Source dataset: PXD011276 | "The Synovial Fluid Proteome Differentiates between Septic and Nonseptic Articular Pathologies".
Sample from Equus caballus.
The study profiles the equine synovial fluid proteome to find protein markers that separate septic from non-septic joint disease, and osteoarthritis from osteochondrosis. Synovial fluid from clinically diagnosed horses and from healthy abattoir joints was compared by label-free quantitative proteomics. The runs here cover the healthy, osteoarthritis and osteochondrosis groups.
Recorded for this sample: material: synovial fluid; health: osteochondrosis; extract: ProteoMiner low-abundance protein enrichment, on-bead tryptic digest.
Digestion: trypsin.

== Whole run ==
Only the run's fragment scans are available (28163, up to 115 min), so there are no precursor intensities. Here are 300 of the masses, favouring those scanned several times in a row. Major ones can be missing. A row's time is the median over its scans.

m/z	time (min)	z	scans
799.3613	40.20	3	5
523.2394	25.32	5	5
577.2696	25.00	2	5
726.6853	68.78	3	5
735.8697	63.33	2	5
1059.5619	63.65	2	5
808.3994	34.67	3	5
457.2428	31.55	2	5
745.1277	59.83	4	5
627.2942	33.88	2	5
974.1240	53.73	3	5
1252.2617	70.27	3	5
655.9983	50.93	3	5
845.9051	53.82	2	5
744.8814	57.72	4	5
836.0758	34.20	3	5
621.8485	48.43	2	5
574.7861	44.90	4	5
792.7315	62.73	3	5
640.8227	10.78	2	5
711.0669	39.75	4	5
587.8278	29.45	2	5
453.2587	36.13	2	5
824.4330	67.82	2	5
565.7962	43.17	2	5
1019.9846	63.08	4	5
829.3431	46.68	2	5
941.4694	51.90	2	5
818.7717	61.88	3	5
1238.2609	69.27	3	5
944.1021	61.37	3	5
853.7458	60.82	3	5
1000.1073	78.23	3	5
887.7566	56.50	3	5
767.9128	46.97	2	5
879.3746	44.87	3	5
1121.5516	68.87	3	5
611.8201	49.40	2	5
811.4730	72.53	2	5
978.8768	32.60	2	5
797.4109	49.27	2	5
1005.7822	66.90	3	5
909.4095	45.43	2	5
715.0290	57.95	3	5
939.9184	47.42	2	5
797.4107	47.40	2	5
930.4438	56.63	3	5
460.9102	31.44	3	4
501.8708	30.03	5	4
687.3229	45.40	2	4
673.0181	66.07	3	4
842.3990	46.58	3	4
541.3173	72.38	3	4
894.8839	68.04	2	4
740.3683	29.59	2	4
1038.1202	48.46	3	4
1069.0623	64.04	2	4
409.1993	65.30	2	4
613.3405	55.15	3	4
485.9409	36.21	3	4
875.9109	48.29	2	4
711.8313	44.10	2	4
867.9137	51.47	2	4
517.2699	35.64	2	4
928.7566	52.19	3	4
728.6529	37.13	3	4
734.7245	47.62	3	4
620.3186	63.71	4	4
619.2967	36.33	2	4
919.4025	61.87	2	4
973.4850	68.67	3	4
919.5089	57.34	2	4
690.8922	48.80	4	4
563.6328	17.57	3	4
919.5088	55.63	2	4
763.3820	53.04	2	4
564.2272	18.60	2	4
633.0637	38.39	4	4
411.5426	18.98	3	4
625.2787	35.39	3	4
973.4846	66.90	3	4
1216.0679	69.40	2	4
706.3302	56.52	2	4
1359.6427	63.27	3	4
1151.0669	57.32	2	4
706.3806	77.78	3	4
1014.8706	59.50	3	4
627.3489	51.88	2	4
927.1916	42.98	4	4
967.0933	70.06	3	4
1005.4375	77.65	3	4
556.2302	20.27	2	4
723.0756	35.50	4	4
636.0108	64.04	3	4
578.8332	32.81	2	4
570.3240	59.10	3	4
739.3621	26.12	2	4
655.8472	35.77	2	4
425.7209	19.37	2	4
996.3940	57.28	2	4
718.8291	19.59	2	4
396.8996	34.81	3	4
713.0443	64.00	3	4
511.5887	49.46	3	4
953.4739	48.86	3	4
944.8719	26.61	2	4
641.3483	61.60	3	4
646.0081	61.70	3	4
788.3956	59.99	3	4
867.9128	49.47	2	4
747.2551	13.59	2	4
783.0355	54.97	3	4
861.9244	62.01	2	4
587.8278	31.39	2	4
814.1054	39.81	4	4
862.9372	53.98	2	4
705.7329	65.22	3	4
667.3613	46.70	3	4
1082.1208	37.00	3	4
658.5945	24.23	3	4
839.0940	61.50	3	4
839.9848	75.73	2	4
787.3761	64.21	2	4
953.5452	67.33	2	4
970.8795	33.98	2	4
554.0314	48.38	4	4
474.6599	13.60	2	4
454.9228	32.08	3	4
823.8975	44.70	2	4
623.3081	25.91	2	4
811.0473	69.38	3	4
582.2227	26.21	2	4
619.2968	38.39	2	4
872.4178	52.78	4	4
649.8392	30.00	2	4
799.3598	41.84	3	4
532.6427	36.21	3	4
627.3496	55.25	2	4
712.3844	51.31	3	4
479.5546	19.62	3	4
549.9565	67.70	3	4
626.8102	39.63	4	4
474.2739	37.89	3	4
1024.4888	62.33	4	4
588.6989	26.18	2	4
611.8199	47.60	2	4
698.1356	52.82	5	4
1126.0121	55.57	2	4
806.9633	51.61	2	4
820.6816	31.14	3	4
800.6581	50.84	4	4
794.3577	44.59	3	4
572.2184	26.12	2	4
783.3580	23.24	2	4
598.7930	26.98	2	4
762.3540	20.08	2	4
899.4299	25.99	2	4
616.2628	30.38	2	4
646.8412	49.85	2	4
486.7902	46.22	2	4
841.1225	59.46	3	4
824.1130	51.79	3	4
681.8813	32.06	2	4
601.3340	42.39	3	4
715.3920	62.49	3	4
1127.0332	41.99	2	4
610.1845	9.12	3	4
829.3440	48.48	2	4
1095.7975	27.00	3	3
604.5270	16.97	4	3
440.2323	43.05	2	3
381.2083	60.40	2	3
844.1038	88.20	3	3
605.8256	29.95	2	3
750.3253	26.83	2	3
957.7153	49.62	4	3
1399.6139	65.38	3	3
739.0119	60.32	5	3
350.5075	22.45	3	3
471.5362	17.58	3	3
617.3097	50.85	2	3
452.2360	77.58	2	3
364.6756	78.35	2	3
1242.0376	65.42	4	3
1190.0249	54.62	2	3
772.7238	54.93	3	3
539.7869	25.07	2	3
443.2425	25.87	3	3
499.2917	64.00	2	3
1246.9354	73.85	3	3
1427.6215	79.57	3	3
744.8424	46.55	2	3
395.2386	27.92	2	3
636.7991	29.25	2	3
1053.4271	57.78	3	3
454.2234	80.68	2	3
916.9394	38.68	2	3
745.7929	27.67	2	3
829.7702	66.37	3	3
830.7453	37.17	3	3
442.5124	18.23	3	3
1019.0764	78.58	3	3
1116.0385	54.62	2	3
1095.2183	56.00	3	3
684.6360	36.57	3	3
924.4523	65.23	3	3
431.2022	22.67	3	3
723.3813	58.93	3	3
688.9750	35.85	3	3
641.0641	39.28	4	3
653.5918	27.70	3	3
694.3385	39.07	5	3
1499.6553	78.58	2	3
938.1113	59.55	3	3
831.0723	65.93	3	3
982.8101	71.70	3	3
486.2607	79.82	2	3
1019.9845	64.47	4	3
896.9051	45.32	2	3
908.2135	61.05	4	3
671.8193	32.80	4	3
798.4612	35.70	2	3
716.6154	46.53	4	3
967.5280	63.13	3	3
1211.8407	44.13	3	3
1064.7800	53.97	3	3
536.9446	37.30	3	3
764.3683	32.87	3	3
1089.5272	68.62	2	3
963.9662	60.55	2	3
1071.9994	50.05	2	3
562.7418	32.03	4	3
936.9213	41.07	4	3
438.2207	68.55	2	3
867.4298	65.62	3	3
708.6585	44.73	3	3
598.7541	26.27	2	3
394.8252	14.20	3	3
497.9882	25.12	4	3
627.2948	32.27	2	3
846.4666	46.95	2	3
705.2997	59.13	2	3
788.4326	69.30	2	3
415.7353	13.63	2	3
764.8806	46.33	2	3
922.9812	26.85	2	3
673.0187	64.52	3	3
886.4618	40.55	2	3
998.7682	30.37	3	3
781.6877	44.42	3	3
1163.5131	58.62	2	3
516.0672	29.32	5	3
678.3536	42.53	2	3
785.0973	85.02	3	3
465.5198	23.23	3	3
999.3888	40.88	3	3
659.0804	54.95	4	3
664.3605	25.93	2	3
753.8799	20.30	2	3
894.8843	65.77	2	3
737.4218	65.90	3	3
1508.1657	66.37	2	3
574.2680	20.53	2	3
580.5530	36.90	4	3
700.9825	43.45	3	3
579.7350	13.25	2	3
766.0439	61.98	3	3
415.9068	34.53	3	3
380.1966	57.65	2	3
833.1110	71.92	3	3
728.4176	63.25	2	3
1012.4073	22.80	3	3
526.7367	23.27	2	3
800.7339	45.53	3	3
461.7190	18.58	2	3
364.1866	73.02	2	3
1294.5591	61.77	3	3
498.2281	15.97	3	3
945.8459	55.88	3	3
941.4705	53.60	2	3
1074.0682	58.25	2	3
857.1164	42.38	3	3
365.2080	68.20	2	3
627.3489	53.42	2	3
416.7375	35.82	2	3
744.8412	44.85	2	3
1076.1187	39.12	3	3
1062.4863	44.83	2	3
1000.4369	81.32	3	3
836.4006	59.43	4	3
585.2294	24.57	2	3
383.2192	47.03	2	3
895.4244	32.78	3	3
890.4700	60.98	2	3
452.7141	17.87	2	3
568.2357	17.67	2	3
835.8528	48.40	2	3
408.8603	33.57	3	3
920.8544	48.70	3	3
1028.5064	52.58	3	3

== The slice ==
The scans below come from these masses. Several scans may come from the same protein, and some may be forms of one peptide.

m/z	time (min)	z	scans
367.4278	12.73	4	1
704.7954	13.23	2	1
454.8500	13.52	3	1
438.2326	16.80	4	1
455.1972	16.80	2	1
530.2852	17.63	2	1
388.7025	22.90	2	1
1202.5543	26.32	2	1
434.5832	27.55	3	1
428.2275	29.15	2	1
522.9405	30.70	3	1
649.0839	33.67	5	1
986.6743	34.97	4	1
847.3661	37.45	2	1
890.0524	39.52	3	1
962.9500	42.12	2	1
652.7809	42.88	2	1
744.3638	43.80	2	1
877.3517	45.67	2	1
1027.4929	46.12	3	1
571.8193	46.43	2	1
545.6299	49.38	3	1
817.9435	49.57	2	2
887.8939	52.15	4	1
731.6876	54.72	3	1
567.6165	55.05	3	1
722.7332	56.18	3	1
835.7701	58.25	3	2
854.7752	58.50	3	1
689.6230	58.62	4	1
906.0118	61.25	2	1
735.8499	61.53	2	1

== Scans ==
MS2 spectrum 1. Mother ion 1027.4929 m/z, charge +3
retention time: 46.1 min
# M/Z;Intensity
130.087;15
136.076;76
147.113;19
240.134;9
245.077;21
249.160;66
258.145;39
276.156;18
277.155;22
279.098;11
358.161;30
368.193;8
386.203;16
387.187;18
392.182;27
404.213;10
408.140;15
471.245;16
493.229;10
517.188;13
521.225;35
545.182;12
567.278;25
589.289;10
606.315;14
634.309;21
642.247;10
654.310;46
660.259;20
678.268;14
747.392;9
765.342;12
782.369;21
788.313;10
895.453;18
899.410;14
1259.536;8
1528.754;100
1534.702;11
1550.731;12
Explained peaks: y8 = 895.453; b5 = 521.225; b6 +L = 634.309; b7 +L = 747.392; immonium Y = 136.076
Candidate peptides:
  AAAC(+57.02)FLLSAGDYAC(+57.02)ADGSVRKGTTANYLR isolated at M+1 (toss-up)
  AAAC(+57.02)FLLSAGDYAC(+57.02)ADGSVRKGTTAN(+0.98)YLR (long shot)
  DGKPVESGFTTEEVQPQNKESWPVTYK (long shot)
From: Voltage-gated potassium channel KCNC4 (KCNC4, A0A9L0T725), if the peptide is right

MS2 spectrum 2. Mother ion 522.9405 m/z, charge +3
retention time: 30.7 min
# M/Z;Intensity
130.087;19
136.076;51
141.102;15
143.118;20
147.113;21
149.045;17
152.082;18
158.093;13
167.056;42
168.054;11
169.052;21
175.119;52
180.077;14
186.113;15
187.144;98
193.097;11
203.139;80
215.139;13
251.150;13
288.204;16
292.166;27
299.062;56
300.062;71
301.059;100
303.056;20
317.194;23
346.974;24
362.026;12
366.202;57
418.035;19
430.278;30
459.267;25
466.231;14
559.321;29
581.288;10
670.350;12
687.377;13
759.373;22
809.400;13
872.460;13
Explained peaks: y1 +R = 175.119; y3 +AA = 317.194; y4 +L = 430.278; y5 +E = 559.321; y6 +Q = 687.377; b5 = 581.288; b7 +VE = 809.400; y1-NH3 = 158.093; y6-NH3 = 670.350; a2 = 143.118
Candidate peptides:
  VALHC(+57.02)VEAQELAAR (near certain)
From: Tsukushi (TSKU, A0A9L0RWP6)

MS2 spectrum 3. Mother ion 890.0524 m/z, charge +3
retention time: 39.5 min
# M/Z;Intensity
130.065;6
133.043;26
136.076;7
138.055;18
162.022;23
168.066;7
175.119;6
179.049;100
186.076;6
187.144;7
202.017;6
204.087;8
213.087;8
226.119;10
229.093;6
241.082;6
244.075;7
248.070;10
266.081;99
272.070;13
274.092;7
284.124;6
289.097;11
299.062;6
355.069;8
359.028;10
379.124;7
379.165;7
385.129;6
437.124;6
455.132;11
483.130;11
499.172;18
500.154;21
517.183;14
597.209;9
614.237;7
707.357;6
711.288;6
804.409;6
Explained peaks: y1 +C(+57.02) = 179.049; y2 +S = 266.081; y3 +L = 379.165; b2 +QC(+57.02) = 289.097; b4 +NN = 517.183; b5 +P = 614.237; b6 +P = 711.288; y2-H2O = 248.070; b2-NH3 = 272.070; b3-H2O = 385.129; b4-H2O = 499.172; b4-NH3 = 500.154; b5-NH3 = 597.209; int PQ = 226.119; int NN = 229.093; immonium C(cam) = 133.043
Candidate peptides:
  QC(+57.02)NNPPPQNGGRPC(+57.02)WGPAAETLSC(+57.02) (very likely)
From: Complement component C8 beta chain (C8B, A0A3Q2LBD1)

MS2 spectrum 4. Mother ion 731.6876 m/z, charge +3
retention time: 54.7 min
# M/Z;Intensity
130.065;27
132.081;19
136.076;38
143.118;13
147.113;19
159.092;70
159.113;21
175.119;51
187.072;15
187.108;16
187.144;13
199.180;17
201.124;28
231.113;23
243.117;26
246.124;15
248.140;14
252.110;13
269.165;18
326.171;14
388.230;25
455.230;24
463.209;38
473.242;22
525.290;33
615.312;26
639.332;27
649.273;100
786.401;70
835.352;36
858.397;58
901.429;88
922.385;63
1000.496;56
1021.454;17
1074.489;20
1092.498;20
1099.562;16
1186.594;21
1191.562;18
Explained peaks: y1 +R = 175.119; y4 +GC(+57.02)A = 463.209; y6 +GE = 649.273; y7 +W = 835.352; y8 +S = 922.385; y9 +V = 1021.454; y11 +GI = 1191.562; int VS-CO = 159.113; int GE = 187.072; int VS = 187.108; int VT = 201.124; immonium Y = 136.076; immonium W = 159.092
Candidate peptides:
  FKDTYFVTGIVSWGEGC(+57.02)AR (very likely)
From: Coagulation factor X (F10, F6TDH5)

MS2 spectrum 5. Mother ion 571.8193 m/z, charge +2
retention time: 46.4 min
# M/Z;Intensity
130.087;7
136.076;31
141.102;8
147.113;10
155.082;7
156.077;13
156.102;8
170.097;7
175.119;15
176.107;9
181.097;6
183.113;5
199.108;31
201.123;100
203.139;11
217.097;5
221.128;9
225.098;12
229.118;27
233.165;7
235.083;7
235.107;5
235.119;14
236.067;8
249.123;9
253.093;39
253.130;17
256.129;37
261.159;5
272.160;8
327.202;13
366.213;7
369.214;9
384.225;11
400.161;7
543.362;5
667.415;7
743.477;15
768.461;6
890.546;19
Explained peaks: y1 +R = 175.119; y5 = 543.362; y7 +SI = 743.477; y8 +F = 890.546; b2 +DH = 253.093; b3 +F = 400.161; b2-H2O = 235.083; a2 = 225.098
Candidate peptides:
  DHFSILALAR (very likely)
From: Chondroitin sulfate proteoglycan 4 (CSPG4, F6T201)

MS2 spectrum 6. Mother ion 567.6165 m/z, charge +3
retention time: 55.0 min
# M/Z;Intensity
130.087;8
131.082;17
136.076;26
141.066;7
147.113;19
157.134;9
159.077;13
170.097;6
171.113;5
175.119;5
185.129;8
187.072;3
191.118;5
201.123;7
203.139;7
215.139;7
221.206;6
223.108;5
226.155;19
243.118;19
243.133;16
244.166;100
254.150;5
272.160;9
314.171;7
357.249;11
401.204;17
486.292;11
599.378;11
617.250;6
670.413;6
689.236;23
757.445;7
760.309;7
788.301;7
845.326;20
Explained peaks: y1 +K = 147.113; y2 +P = 244.166; y3 +I = 357.249; y4 +E = 486.292; y5 +L = 599.378; y6 +A = 670.413; y7 +S = 757.445; b2 +AD = 187.072; b6 = 689.236; b7 +V = 788.301; b8 +G = 845.326; y1-NH3 = 130.087; y2-H2O = 226.155; a2 = 159.077; a3 = 272.160; a7 = 760.309; int AL-CO = 157.134; int AL = 185.129; int LS = 201.123; int LE-CO = 215.139; int LE = 243.133; int ALE = 314.171; int SALE = 401.204; immonium Y = 136.076
Candidate peptides:
  ADLSYDVGVSALEIPK, carrying an aluminium ion in place of three protons (+23.958 Da) at an undetermined site (very likely)
From: Histidine-rich glycoprotein (hrg, A0A915VF08)

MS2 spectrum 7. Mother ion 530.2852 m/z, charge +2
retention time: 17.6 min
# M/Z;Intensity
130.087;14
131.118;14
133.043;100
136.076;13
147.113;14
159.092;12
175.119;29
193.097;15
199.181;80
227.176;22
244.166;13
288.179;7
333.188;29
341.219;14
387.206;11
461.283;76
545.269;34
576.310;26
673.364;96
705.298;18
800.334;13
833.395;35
Explained peaks: y1 +K = 147.113; y4 +GTR = 461.283; y5 +D = 576.310; y6 +P = 673.364; y7 +C(+57.02) = 833.395; b2 +LL = 227.176; b3 +C(+57.02) = 387.206; y1-NH3 = 130.087; a2 = 199.181; immonium C(cam) = 133.043
Candidate peptides:
  LLC(+57.02)PDGTRK (near certain)
From: Serotransferrin (TF, P27425)

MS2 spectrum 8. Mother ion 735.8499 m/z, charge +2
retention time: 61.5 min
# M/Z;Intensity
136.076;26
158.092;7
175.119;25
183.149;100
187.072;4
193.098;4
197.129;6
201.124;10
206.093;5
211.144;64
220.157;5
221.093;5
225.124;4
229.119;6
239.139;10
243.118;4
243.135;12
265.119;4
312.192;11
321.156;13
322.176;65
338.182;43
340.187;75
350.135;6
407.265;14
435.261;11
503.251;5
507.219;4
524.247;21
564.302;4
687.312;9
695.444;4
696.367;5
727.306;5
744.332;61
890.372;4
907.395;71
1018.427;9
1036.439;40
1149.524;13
Explained peaks: y1 +R = 175.119; y2 +Y = 338.182; y4 +GE = 524.247; y5 +Y = 687.312; y6 +G = 744.332; y7 +Y = 907.395; y8 +E = 1036.439; y9 +L = 1149.524; b2 +(-17.03)-QL = 225.124; b3 +P = 322.176; b4 +L = 435.261; b5 +E = 564.302; y1-NH3 = 158.092; y2-NH3 = 321.156; y4-NH3 = 507.219; y6-NH3 = 727.306; y7-NH3 = 890.372; y8-H2O = 1018.427; a2 = 197.129; a4 = 407.265; int LP-CO = 183.149; int GE = 187.072; int YG-CO = 193.098; int LP = 211.144; int YG = 221.093; int LE = 243.135; int PLE = 340.187; int EYG = 350.135; int PLEY = 503.251; immonium Y = 136.076
Candidate peptides:
  (-17.03)-QLPLEYGYGEYR (near certain)
From: Complement component C8 beta chain (C8B, A0A3Q2LBD1)

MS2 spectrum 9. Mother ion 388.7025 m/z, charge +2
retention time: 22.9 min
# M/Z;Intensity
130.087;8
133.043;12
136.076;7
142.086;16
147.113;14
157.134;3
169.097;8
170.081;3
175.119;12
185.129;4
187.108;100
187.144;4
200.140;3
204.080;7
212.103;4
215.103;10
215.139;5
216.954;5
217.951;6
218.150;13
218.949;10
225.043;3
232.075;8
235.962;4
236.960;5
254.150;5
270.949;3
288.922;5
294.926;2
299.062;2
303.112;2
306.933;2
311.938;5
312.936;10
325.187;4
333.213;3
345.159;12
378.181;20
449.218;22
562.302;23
Explained peaks: y1 +K = 147.113; y2 +A = 218.150; y3 +C(+57.02) = 378.181; y4 +A = 449.218; y5 +L = 562.302; b2 +DV = 215.103; y1-NH3 = 130.087; y2-H2O = 200.140; a2 = 187.108; int LA-CO = 157.134; int LA = 185.129; int AC(+57.02)-CO = 204.080; int AC(+57.02) = 232.075; int AC(+57.02)A = 303.112; int LAC(+57.02) = 345.159; immonium C(cam) = 133.043
Candidate peptides:
  DVLAC(+57.02)AK (near certain)
From: Complement component C8 beta chain (C8B, A0A3Q2LBD1)

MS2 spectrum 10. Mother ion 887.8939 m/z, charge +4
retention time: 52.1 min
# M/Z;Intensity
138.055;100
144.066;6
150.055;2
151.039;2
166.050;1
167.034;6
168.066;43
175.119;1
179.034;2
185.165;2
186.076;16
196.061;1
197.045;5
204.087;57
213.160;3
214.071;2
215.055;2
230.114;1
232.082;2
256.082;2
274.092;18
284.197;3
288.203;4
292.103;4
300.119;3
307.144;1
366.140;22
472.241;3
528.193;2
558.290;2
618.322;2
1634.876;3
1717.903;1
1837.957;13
Explained peaks: y1 +R = 175.119; y2 +L = 288.203; y5 +SQD = 618.322; b2 +VL = 213.160; b3 +A = 284.197; a2 = 185.165; oxonium HexNAc fragment = 138.055; oxonium HexNAc fragment = 144.066; oxonium HexNAc-2H2O = 168.066; oxonium HexNAc-H2O = 186.076; oxonium HexNAc = 204.087; oxonium NeuAc-H2O = 274.092; oxonium NeuAc = 292.103; oxonium HexHexNAc = 366.140; oxonium Hex2HexNAc = 528.193; Y0 = 1634.876; Y1 = 1837.957
Candidate peptides:
  VLAITYLN(+1913.68)ESQDLR (very likely)
From: Histidine-rich glycoprotein (hrg, A0A915VF08)

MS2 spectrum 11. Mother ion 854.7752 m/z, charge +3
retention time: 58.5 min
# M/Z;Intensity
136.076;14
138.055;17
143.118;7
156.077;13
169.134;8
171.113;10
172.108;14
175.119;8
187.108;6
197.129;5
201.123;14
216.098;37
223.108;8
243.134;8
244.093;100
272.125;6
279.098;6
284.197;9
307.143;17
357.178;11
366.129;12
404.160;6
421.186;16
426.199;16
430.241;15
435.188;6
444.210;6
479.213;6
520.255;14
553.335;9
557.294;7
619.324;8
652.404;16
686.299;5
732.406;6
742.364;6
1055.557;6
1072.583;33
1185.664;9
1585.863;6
Explained peaks: y2 +C(+57.02)K = 307.143; y3 +N = 421.186; y4 +V = 520.255; y5 +V = 619.324; y6 +I = 732.406; y9 +PKD = 1072.583; y10 +I = 1185.664; y14 = 1585.863; b2 +(+57.02)-AD = 244.093; b3 +L = 357.178; b4 +S = 444.210; y3-NH3 = 404.160; y9-NH3 = 1055.557; b4-H2O = 426.199; a2 = 216.098; int VS = 187.108; int LS = 201.123; int LE = 243.134; int DVG = 272.125; int YD = 279.098; int SYD = 366.129; int YDVG = 435.188; int DLSY = 479.213; int PKDIV = 553.335; int PKDIVV = 652.404; immonium Y = 136.076
Candidate peptides:
  (+57.02)-ADLSYDVGVSALEIPKDIVVNC(+57.02)K (likely)
From: Histidine-rich glycoprotein (hrg, A0A915VF08), if the peptide is right

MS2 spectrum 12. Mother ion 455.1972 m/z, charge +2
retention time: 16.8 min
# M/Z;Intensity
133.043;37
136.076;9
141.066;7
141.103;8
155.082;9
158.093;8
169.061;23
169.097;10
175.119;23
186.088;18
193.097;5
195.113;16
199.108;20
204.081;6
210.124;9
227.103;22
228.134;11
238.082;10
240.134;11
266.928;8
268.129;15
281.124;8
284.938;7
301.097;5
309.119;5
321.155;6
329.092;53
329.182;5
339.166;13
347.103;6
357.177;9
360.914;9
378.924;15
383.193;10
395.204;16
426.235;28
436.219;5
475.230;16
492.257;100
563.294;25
Explained peaks: y1 +R = 175.119; y3 +GY = 395.204; y4 +P = 492.257; y5 +A = 563.294; b3 +EGC(+57.02) = 347.103; y1-NH3 = 158.093; y2-NH3 = 321.155; y4-NH3 = 475.230; b2-H2O = 169.061; b3-H2O = 329.092; int AP-CO = 141.103; int PG = 155.082; int AP = 169.097; immonium C(cam) = 133.043; immonium Y = 136.076
Candidate peptides:
  EGC(+57.02)APGYR (near certain)
From: Serotransferrin (TF, P27425)

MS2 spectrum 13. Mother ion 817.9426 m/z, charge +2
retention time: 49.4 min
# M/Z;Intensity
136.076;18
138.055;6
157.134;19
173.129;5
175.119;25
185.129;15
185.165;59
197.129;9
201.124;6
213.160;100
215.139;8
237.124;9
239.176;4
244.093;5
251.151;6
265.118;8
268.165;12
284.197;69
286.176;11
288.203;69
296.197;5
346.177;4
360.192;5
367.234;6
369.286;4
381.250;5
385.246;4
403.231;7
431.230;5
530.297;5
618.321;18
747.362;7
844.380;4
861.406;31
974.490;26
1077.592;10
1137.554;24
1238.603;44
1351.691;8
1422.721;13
Explained peaks: y1 +R = 175.119; y2 +L = 288.203; y3 +D = 403.231; y5 +SQ = 618.321; y6 +E = 747.362; y7 +N = 861.406; y8 +L = 974.490; y9 +Y = 1137.554; y10 +T = 1238.603; y11 +I = 1351.691; y12 +A = 1422.721; b2 +VL = 213.160; b3 +A = 284.197; y7-NH3 = 844.380; a2 = 185.165; int LA-CO = 157.134; int LA = 185.129; int IT-H2O = 197.129; int IT = 215.139; int TY-CO = 237.124; int NE = 244.093; int TY = 265.118; int AIT-H2O = 268.165; int AIT = 286.176; immonium Y = 136.076
Candidate peptides:
  VLAITYLNESQDLR (near certain)
From: Histidine-rich glycoprotein (hrg, A0A915VF08)

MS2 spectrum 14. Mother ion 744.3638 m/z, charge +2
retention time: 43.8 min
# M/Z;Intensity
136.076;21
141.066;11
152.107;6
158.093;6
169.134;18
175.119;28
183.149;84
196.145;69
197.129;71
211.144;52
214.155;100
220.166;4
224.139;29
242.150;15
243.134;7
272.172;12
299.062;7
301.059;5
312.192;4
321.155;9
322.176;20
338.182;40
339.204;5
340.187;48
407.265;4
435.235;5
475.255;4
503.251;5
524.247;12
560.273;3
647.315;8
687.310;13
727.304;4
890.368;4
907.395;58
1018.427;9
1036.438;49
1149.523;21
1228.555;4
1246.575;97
Relative to scan 8, the neutral mass is about 17.03 Da heavier. Shared peaks include that scan's y1, y2, y4, y5, y7, y8 and y9. Shifted by that mass: that scan's b2 to 242.150, b3 to 339.204.
Explained peaks: y1 +R = 175.119; y2 +Y = 338.182; y4 +GE = 524.247; y5 +Y = 687.310; y7 +YG = 907.395; y8 +E = 1036.438; y9 +L = 1149.523; y10 +P = 1246.575; b2 +QL = 242.150; b3 +P = 339.204; y1-NH3 = 158.093; y2-NH3 = 321.155; y6-NH3 = 727.304; y7-NH3 = 890.368; y8-H2O = 1018.427; y10-H2O = 1228.555; b2-H2O = 224.139; b3-NH3 = 322.176; a2 = 214.155; int LP-CO = 183.149; int LP = 211.144; int LE = 243.134; int PLE = 340.187; int PLEY = 503.251; int PLEYG = 560.273; immonium Y = 136.076
Candidate peptides:
  QLPLEYGYGEYR (near certain)
From: Complement component C8 beta chain (C8B, A0A3Q2LBD1)

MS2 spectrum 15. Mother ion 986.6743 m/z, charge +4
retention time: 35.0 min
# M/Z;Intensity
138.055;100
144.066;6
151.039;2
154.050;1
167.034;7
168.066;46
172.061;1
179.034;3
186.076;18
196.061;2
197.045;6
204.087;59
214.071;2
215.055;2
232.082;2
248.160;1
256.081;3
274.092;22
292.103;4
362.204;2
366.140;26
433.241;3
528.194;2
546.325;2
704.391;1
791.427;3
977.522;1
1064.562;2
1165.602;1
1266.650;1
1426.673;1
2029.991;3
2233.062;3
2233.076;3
Explained peaks: y2 +TK = 248.160; y3 +N = 362.204; y4 +A = 433.241; y5 +L = 546.325; y7 +SA = 704.391; y8 +S = 791.427; y10 +SV = 977.522; y11 +S = 1064.562; y12 +T = 1165.602; y13 +T = 1266.650; y14 +C(+57.02) = 1426.673; oxonium HexNAc fragment = 138.055; oxonium HexNAc fragment = 144.066; oxonium HexNAc-2H2O = 168.066; oxonium HexNAc-H2O = 186.076; oxonium HexNAc = 204.087; oxonium NeuAc-H2O = 274.092; oxonium NeuAc = 292.103; oxonium HexHexNAc = 366.140; oxonium Hex2HexNAc = 528.194; Y0 = 2029.991; Y1 = 2233.062
Candidate peptides:
  VKDFN(+1913.68)C(+57.02)TTSSVSSALANTK (very likely)
From: Histidine-rich glycoprotein (hrg, A0A915VF08)

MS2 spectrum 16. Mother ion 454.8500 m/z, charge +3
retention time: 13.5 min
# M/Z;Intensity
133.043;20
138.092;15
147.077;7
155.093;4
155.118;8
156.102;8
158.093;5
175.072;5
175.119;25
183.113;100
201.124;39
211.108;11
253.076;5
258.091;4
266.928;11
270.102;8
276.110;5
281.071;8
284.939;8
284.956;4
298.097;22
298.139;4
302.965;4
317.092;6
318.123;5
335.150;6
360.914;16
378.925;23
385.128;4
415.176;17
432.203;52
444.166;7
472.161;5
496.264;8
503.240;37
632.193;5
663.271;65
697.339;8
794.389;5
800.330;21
Explained peaks: y1 +R = 175.119; y2 +C(+57.02) = 335.150; y3 +P = 432.203; y4 +A = 503.240; y5 +C(+57.02) = 663.271; y6 +H = 800.330; y1-NH3 = 158.093; y2-NH3 = 318.123; y3-NH3 = 415.176; b2-H2O = 211.108; b3-H2O = 298.139; a2 = 201.124; int SS-CO = 147.077; int SS = 175.072; int PC(+57.02) = 258.091; int C(+57.02)H-CO = 270.102; int C(+57.02)H = 298.097; int SC(+57.02)H = 385.128; int SSC(+57.02)H = 472.161; immonium C(cam) = 133.043
Candidate peptides:
  EVSSC(+57.02)HC(+57.02)APC(+57.02)R (near certain)
From: Complement component C8 beta chain (C8B, A0A3Q2LBD1)

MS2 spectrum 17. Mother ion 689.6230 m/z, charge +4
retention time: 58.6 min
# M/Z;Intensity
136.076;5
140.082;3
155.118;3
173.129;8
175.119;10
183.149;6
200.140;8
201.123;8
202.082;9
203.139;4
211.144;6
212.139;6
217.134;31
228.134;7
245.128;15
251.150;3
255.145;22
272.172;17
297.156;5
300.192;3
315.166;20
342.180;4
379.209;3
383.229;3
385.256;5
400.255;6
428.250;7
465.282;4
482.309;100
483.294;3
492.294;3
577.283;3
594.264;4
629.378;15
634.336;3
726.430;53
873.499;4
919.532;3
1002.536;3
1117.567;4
Explained peaks: y1 +R = 175.119; y2 +P = 272.172; y3 +L = 385.256; y4 +P = 482.309; y5 +F = 629.378; y6 +P = 726.430; y7 +F = 873.499; y8 +E = 1002.536; y9 +D = 1117.567; b2 +LS = 201.123; b3 +N = 315.166; b4 +L = 428.250; b8 = 919.532; y2-NH3 = 255.145; y4-NH3 = 465.282; b3-H2O = 297.156; a2 = 173.129; a4 = 400.255; int PL-CO = 183.149; int NL-CO = 200.140; int SN = 202.082; int PL = 211.144; int FP-CO = 217.134; int NL = 228.134; int FP = 245.128; int LH = 251.150; int NNL = 342.180; int QLH = 379.209; int LQLH = 492.294
Candidate peptides:
  LSNLLQLHLQHNNLDEFPFPLPR (near certain)
From: Osteomodulin (OMD, F6ZRQ3)

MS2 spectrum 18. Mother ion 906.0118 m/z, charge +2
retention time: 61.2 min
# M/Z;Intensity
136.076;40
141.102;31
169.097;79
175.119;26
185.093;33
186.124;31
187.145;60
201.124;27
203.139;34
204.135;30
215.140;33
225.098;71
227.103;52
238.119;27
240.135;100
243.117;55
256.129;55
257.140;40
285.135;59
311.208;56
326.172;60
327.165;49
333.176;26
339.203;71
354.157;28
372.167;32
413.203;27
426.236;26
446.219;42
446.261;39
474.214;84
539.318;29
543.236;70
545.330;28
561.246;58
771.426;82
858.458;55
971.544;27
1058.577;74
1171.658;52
Explained peaks: y2 +GK = 204.135; y3 +E = 333.176; y4 +I = 446.261; y5 +V = 545.330; y7 +PE = 771.426; y8 +S = 858.458; y9 +L = 971.544; y10 +S = 1058.577; y11 +L = 1171.658; b2 +TL = 215.140; y2-H2O = 186.124; a2 = 187.145; int SPA-H2O = 238.119; int PAA = 240.135; int SPA = 256.129; int PEV = 326.172; int SPAA = 327.165; int PAAV = 339.203; int SPEV = 413.203; int PAAVLS = 539.318
Candidate peptides:
  TLSPAAVLSLSPEVIEGK (near certain)
From: Lipid-binding serum glycoprotein N-terminal domain-containing protein (LOC106782421, A0A9L0RED1)

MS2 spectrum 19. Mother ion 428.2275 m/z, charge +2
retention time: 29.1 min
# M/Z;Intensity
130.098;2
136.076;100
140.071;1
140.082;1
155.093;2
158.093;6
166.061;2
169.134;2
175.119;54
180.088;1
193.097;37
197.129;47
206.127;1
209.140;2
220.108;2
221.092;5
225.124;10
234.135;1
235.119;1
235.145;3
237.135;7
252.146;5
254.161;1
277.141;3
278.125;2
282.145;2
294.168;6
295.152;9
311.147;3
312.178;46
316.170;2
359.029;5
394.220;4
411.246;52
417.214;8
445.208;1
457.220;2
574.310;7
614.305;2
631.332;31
Explained peaks: y1 +R = 175.119; y2 +H = 312.178; y3 +V = 411.246; y4 +Y = 574.310; y5 +G = 631.332; y5(2+) = 316.170; b2 +(-17.03)-QI = 225.124; b3 +G = 282.145; b4 +Y = 445.208; y1-NH3 = 158.093; y2-H2O = 294.168; y2-NH3 = 295.152; y3-NH3 = 394.220; y5-NH3 = 614.305; a2 = 197.129; a4 = 417.214; int GY-CO = 193.097; int VH-CO = 209.140; int GY = 221.092; int VH = 237.135; int GYVH = 457.220; immonium Y = 136.076
Candidate peptides:
  (-17.03)-QIGYVHR (near certain)
From: Histidine-rich glycoprotein (hrg, A0A915VF08)

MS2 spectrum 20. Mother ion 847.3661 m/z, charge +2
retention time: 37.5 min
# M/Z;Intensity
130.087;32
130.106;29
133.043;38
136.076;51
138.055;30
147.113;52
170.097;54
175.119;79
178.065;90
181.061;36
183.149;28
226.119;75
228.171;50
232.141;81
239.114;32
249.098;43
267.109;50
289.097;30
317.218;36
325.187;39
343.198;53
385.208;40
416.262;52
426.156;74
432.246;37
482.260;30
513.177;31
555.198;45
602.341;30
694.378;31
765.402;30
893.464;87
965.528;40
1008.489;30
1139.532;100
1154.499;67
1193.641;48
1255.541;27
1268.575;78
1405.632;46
Explained peaks: y1 +R = 175.119; y2 +G = 232.141; y4 +AI = 416.262; y5 +W = 602.341; y6 +Y = 765.402; y7 +Q = 893.464; y8 +D = 1008.489; y9 +M = 1139.532; y10 +E = 1268.575; y11 +H = 1405.632; b2 +C(+57.02)Q = 289.097; b3 +H = 426.156; b4 +E = 555.198; a1 = 133.043; int HE-CO = 239.114; int HE-H2O = 249.098; int HE = 267.109; int HEMD = 513.177; immonium Y = 136.076
Candidate peptides:
  C(+57.02)QHEMDQYWAIGR (near certain)
From: Complement component C8 beta chain (C8B, A0A3Q2LBD1)

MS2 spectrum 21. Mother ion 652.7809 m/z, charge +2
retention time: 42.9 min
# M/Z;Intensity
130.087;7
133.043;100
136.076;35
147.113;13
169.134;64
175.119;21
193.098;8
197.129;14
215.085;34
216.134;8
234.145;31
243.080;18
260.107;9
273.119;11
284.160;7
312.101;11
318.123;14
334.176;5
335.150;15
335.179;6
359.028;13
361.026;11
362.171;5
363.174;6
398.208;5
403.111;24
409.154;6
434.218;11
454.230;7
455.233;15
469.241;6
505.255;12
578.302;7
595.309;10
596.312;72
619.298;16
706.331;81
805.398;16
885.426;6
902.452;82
Explained peaks: y1 +R = 175.119; y2 +C(+57.02) = 335.150; y3 +V = 434.218; y4 +A = 505.255; y5 +N = 619.298; y6 +S = 706.331; y7 +V = 805.398; y8 +P = 902.452; b2 +C(+39.99)V = 243.080; b3 +C(+57.02) = 403.111; y2-NH3 = 318.123; y8-NH3 = 885.426; a2 = 215.085; int PV-CO = 169.134; int PV = 197.129; int VC(+57.02) = 260.107; int SNA = 273.119; int PVS = 284.160; int PVSNA = 469.241; immonium C(cam) = 133.043
Candidate peptides:
  C(+39.99)VC(+57.02)PVSNAVC(+57.02)R (likely)
From: EGF-containing fibulin-like extracellular matrix protein 1 (EFEMP1, F6PVG3), if the peptide is right

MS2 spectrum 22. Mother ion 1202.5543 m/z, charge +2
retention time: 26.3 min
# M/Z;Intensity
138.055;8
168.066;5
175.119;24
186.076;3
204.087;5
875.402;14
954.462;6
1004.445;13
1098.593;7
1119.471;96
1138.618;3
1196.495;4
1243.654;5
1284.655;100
Explained peaks: none made
Candidate peptides: none found

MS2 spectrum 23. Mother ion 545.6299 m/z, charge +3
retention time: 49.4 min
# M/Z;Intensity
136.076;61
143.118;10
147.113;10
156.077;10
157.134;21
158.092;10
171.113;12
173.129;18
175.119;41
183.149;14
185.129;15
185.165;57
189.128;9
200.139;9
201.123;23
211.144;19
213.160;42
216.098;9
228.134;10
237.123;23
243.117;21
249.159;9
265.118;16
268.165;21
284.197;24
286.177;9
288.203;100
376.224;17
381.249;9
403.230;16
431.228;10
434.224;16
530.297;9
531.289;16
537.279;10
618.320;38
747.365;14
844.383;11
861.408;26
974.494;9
Same neutral mass as scan 13, in a different charge state and at about the same time. Shared peaks include that scan's b3, y1, y2, y3, y5, y6, y7 and y8.
Explained peaks: y1 +R = 175.119; y2 +L = 288.203; y3 +D = 403.230; y4 +Q = 531.289; y5 +S = 618.320; y6 +E = 747.365; y7 +N = 861.408; y8 +L = 974.494; b2 +VL = 213.160; b3 +A = 284.197; y1-NH3 = 158.092; y7-NH3 = 844.383; a2 = 185.165; int LA-CO = 157.134; int LA = 185.129; int LN-CO = 200.139; int SQ = 216.098; int LN = 228.134; int TY-CO = 237.123; int TY = 265.118; int AIT-H2O = 268.165; int AIT = 286.177; immonium Y = 136.076
Candidate peptides:
  VLAITYLNESQDLR (near certain)
From: Histidine-rich glycoprotein (hrg, A0A915VF08)

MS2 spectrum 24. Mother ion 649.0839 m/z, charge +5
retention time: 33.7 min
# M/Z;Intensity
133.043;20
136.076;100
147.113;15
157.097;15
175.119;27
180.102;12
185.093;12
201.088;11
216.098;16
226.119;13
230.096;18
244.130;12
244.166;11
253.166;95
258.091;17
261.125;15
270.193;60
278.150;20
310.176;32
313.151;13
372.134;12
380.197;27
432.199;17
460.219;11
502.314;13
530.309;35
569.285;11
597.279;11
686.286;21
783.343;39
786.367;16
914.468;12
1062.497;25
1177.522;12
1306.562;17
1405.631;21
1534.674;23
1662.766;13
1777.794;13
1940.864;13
Explained peaks: y1 +R = 175.119; y3 +PC(+57.02) = 432.199; y8 = 1062.497; y9 +D = 1177.522; y10 +E = 1306.562; y11 +V = 1405.631; y12 +E = 1534.674; y13 +K = 1662.766; y14 +D = 1777.794; y15 +Y = 1940.864; b2 +PS = 185.093; b3 +Q = 313.151; b4 +F = 460.219; b5 +H = 597.279; b7 +GE = 783.343; y6-NH3 = 786.367; a2 = 157.097; a5 = 569.285; int SQ = 216.098; int PC(+57.02)-CO = 230.096; int DK = 244.130; int PC(+57.02) = 258.091; int PC(+57.02)N = 372.134; immonium C(cam) = 133.043; immonium Y = 136.076
Candidate peptides:
  PSQFHGEPC(+57.02)NFYDKEVEDC(+57.02)VTNRPC(+57.02)R (near certain)
From: Complement component C8 beta chain (C8B, A0A3Q2LBD1)

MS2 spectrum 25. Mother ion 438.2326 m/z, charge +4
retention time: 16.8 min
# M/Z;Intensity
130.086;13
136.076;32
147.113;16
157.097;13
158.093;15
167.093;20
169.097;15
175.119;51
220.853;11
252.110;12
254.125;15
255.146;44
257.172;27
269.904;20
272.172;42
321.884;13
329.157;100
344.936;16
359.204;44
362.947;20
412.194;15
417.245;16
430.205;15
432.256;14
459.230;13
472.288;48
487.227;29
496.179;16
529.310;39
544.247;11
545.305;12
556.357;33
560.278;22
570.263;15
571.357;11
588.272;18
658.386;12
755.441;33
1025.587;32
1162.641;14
Explained peaks: y1 +R = 175.119; y2 +P = 272.172; y3 +S = 359.204; y4 +L = 472.288; y5 +V = 571.357; y6 +S = 658.386; y7 +P = 755.441; y9 +NR = 1025.587; y10 +H = 1162.641; b3 +RGD = 329.157; b4 +T = 430.205; b5 +G = 487.227; b6 +T = 588.272; y1-NH3 = 158.093; y2-NH3 = 255.146; b4-H2O = 412.194; b6-H2O = 570.263; a5 = 459.230; a6 = 560.278; int HN = 252.110
Candidate peptides:
  RGDTGTHNRPSVLSPR (near certain)
From: Nidogen-1 (NID1, F6XH19)

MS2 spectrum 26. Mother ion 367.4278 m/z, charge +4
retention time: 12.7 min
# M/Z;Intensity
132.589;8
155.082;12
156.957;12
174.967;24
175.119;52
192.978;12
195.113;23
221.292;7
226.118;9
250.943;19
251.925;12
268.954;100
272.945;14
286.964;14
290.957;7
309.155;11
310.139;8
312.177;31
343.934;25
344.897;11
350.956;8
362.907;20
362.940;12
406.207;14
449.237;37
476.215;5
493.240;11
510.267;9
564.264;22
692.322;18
Explained peaks: y1 +R = 175.119; y2 +H = 312.177; y3 +H = 449.237; y4 +D = 564.264; y5 +Q = 692.322; b2 +PP = 195.113; b4 +PN = 406.207; b5 +S = 493.240; b5-NH3 = 476.215; int PPN = 309.155
Candidate peptides:
  PPPNSQGPQDHHR (near certain)
From: Histidine-rich glycoprotein (hrg, A0A915VF08)

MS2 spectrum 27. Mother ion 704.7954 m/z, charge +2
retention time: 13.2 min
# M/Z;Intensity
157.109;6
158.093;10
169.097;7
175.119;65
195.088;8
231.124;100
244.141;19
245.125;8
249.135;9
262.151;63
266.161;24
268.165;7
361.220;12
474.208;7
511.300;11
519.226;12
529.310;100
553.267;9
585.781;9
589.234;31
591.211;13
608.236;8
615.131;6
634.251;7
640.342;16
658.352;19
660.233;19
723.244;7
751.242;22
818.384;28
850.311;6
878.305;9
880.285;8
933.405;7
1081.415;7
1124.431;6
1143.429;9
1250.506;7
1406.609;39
Explained peaks: y1 +R = 175.119; y2 +S = 262.151; y3 +V = 361.220; y5 +PA = 529.310; y6 +E = 658.352; y7 +C(+57.02) = 818.384; y8 +D = 933.405; y10 +GE(+23.96) = 1143.429; b2 +KH = 266.161; b5 +GE(+23.96)D = 591.211; b6 +C(+57.02) = 751.242; b7 +E = 880.285; y1-H2O = 157.109; y1-NH3 = 158.093; y2-H2O = 244.141; y2-NH3 = 245.125; y5-H2O = 511.300; y6-H2O = 640.342; b2-NH3 = 249.135; a6 = 723.244; int PA = 169.097; int HG = 195.088; int PAV = 268.165
Candidate peptides:
  KHGEDC(+57.02)EPAVSR + an aluminium ion in place of three protons (+23.958 Da) (site open) (very likely)
From: Histidine-rich glycoprotein (hrg, A0A915VF08)

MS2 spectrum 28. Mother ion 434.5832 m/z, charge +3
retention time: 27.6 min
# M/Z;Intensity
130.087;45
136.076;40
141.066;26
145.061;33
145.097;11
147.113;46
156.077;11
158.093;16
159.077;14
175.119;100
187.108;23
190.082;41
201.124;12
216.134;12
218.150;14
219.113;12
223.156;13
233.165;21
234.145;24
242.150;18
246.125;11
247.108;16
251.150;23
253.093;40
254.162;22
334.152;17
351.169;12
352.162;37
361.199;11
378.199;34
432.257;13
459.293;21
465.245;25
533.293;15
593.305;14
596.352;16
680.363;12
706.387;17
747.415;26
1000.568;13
Explained peaks: y1 +K = 147.113; y2 +A = 218.150; y4 +LQ = 459.293; y5 +H = 596.352; b2 +HD = 253.093; b3 +V = 352.162; b4 +I = 465.245; b5 +Q = 593.305; b6 +L = 706.387; y1-NH3 = 130.087; y2-NH3 = 201.124; b3-H2O = 334.152
Candidate peptides:
  HDVIQLHLQAK (near certain)
From: Lipid-binding serum glycoprotein N-terminal domain-containing protein (LOC106782421, A0A9L0RED1)

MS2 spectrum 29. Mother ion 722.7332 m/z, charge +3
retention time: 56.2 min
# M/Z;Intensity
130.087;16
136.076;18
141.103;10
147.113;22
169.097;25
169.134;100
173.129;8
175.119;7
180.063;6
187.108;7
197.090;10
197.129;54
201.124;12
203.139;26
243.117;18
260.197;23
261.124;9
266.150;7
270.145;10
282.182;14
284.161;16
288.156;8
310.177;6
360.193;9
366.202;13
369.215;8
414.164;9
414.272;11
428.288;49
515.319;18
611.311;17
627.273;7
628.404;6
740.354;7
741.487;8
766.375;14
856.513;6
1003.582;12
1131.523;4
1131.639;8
Explained peaks: y1 +K = 147.113; y2 +I = 260.197; y4 +PA = 428.288; y5 +S = 515.319; y6 +L = 628.404; y7 +L = 741.487; y8 +D = 856.513; y9 +F = 1003.582; y10 +Q = 1131.639; b2 +VP = 197.129; y1-NH3 = 130.087; a2 = 169.134; int PA-CO = 141.103; int PA = 169.097; int SL-CO = 173.129; int VS = 187.108; int SL = 201.124; int PVS-H2O = 266.150; int SLS-H2O = 270.145; int PAI = 282.182; int PVS = 284.161; int SLS = 288.156; int LSPA = 369.215
Candidate peptides:
  VPVSLSSDHLQFDLLSPAIK (near certain)
From: Lipid-binding serum glycoprotein N-terminal domain-containing protein (LOC106782421, A0A9L0RED1)

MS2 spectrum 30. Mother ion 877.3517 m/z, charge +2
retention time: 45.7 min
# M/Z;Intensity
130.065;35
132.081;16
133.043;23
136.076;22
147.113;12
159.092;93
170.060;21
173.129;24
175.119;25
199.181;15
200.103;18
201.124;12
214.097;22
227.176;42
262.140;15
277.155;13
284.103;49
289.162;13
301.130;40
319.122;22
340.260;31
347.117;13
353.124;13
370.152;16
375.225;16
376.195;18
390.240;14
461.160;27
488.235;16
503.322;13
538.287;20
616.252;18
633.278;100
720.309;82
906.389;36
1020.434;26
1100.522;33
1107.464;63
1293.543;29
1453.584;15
Explained peaks: y1 +R = 175.119; y3 +GG = 289.162; y4 +S = 376.195; y6 +PC(+57.02) = 633.278; y7 +S = 720.309; y8 +W = 906.389; y9 +N = 1020.434; y10 +S = 1107.464; y11 +W = 1293.543; y12 +C(+57.02) = 1453.584; b2 +WN = 301.130; b3 +C(+57.02) = 461.160; y6-NH3 = 616.252; b2-NH3 = 284.103; int C(+57.02)W-CO = 319.122; int C(+57.02)W = 347.117; immonium C(cam) = 133.043; immonium W = 159.092
Candidate peptides:
  WNC(+57.02)WSNWSPC(+57.02)SGGR (near certain)
From: Complement component C8 beta chain (C8B, A0A3Q2LBD1)

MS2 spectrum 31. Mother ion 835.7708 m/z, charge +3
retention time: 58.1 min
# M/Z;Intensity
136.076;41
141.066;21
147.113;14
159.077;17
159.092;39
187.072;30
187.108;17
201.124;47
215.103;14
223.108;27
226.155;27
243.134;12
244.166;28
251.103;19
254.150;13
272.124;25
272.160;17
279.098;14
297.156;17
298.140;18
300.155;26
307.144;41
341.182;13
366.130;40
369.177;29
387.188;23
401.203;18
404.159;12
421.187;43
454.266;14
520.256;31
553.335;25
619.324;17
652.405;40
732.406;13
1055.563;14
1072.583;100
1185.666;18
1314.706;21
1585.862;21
Explained peaks: y1 +K = 147.113; y2 +C(+57.02) = 307.144; y3 +N = 421.187; y4 +V = 520.256; y5 +V = 619.324; y6 +I = 732.406; y9 +PKD = 1072.583; y10 +I = 1185.666; y11 +E = 1314.706; y14 +SAL = 1585.862; b2 +AD = 187.072; b3 +L = 300.155; b4 +S = 387.188; y3-NH3 = 404.159; y9-NH3 = 1055.563; b4-H2O = 369.177; a2 = 159.077; a3 = 272.160; int VS = 187.108; int LS = 201.124; int DV = 215.103; int SY-CO = 223.108; int PK = 226.155; int LE = 243.134; int SY = 251.103; int DVG = 272.124; int YD = 279.098; int PKD = 341.182; int SYD = 366.130; int SALE = 401.203; int IPKD = 454.266; int PKDIV = 553.335; int PKDIVV = 652.405; immonium Y = 136.076
Candidate peptides:
  ADLSYDVGVSALEIPKDIVVNC(+57.02)K (near certain)
From: Histidine-rich glycoprotein (hrg, A0A915VF08)

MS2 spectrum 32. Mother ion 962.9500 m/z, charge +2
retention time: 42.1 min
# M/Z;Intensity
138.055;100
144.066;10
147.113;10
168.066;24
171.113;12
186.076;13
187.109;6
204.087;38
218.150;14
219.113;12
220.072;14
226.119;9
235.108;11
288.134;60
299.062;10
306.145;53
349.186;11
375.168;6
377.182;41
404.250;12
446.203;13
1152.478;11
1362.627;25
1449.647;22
Explained peaks: y1 +K = 147.113; y2 +A = 218.150; y4 +SV = 404.250; y10 = 1152.478; y12 +PL = 1362.627; y13 +S = 1449.647; b3 +ASF = 306.145; b4 +A = 377.182; b3-H2O = 288.134; a4 = 349.186; int AV = 171.113; int VS = 187.109; int FA = 219.113; int SF = 235.108
Candidate peptides:
  ASFAVSPLNC(+57.02)DETESVAK (very likely)
From: Histidine-rich glycoprotein (hrg, A0A915VF08)

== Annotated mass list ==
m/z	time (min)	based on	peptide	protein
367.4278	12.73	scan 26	PPPNSQGPQDHHR	hrg
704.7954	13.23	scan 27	KHGEDC(+57.02)EPAVSR with an aluminium ion in place of three protons (+23.958 Da); the site is not settled	hrg
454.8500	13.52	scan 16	EVSSC(+57.02)HC(+57.02)APC(+57.02)R	C8B
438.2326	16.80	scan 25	RGDTGTHNRPSVLSPR	NID1
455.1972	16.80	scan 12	EGC(+57.02)APGYR	TF
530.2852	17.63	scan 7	LLC(+57.02)PDGTRK	TF
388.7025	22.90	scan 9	DVLAC(+57.02)AK	C8B
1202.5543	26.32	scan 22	not assigned	-
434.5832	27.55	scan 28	HDVIQLHLQAK	Lipid-binding serum glycoprotein N-terminal domain-containing protein (A0A9L0RED1)
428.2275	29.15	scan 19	(-17.03)-QIGYVHR	hrg
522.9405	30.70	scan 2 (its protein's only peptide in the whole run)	VALHC(+57.02)VEAQELAAR	TSKU (rests on one peptide)
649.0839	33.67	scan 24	PSQFHGEPC(+57.02)NFYDKEVEDC(+57.02)VTNRPC(+57.02)R	C8B
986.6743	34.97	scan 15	VKDFN(+1913.68)C(+57.02)TTSSVSSALANTK	hrg
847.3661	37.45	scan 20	C(+57.02)QHEMDQYWAIGR	C8B
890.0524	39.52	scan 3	QC(+57.02)NNPPPQNGGRPC(+57.02)WGPAAETLSC(+57.02)	C8B
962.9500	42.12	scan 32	ASFAVSPLNC(+57.02)DETESVAK	hrg
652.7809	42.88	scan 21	C(+39.99)VC(+57.02)PVSNAVC(+57.02)R (uncertain)	EFEMP1, if the peptide is right
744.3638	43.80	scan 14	QLPLEYGYGEYR	C8B
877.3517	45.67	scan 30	WNC(+57.02)WSNWSPC(+57.02)SGGR	C8B
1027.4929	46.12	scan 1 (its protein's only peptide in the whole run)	AAAC(+57.02)FLLSAGDYAC(+57.02)ADGSVRKGTTANYLR isolated at M+1 (only a guess)	KCNC4, if the peptide is right (rests on one peptide)
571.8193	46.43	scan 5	DHFSILALAR	CSPG4
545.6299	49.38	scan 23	VLAITYLNESQDLR	hrg
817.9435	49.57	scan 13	VLAITYLNESQDLR	hrg
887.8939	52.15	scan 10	VLAITYLN(+1913.68)ESQDLR	hrg
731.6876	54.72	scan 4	FKDTYFVTGIVSWGEGC(+57.02)AR	F10
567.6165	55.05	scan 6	ADLSYDVGVSALEIPK plus an aluminium ion in place of three protons (+23.958 Da), site not determined	hrg
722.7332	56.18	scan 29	VPVSLSSDHLQFDLLSPAIK	Lipid-binding serum glycoprotein N-terminal domain-containing protein (A0A9L0RED1)
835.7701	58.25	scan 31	ADLSYDVGVSALEIPKDIVVNC(+57.02)K	hrg
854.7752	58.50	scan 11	(+57.02)-ADLSYDVGVSALEIPKDIVVNC(+57.02)K (uncertain)	hrg, if the peptide is right
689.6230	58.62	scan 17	LSNLLQLHLQHNNLDEFPFPLPR	OMD
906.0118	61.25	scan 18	TLSPAAVLSLSPEVIEGK	Lipid-binding serum glycoprotein N-terminal domain-containing protein (A0A9L0RED1)
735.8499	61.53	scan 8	(-17.03)-QLPLEYGYGEYR	C8B

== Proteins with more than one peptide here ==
- Scans 3, 8, 9, 14, 16, 20, 24 and 30: 7 peptides of Complement component C8 beta chain (C8B, A0A3Q2LBD1). These scans cover residues 92-117, 162-174, 323-334, 374-380, 499-509, 548-561 and 567-590 of its 590 residues.
- Scans 6, 10, 13, 15, 19, 23, 26, 27, 31 and 32: 8 peptides of Histidine-rich glycoprotein (hrg, A0A915VF08). These scans cover residues 18-35, 87-98, 110-142, 223-245, 400-412 and 438-444 of its 509 residues. Scan 11 may belong here too.
- Scans 7 and 12: 2 peptides of Serotransferrin (TF, P27425). These scans cover residues 506-513 and 588-596 of its 706 residues.
- Scans 18, 28 and 29: 3 peptides of Lipid-binding serum glycoprotein N-terminal domain-containing protein (LOC106782421, A0A9L0RED1). These scans cover residues 21-38 and 219-249 of its 487 residues.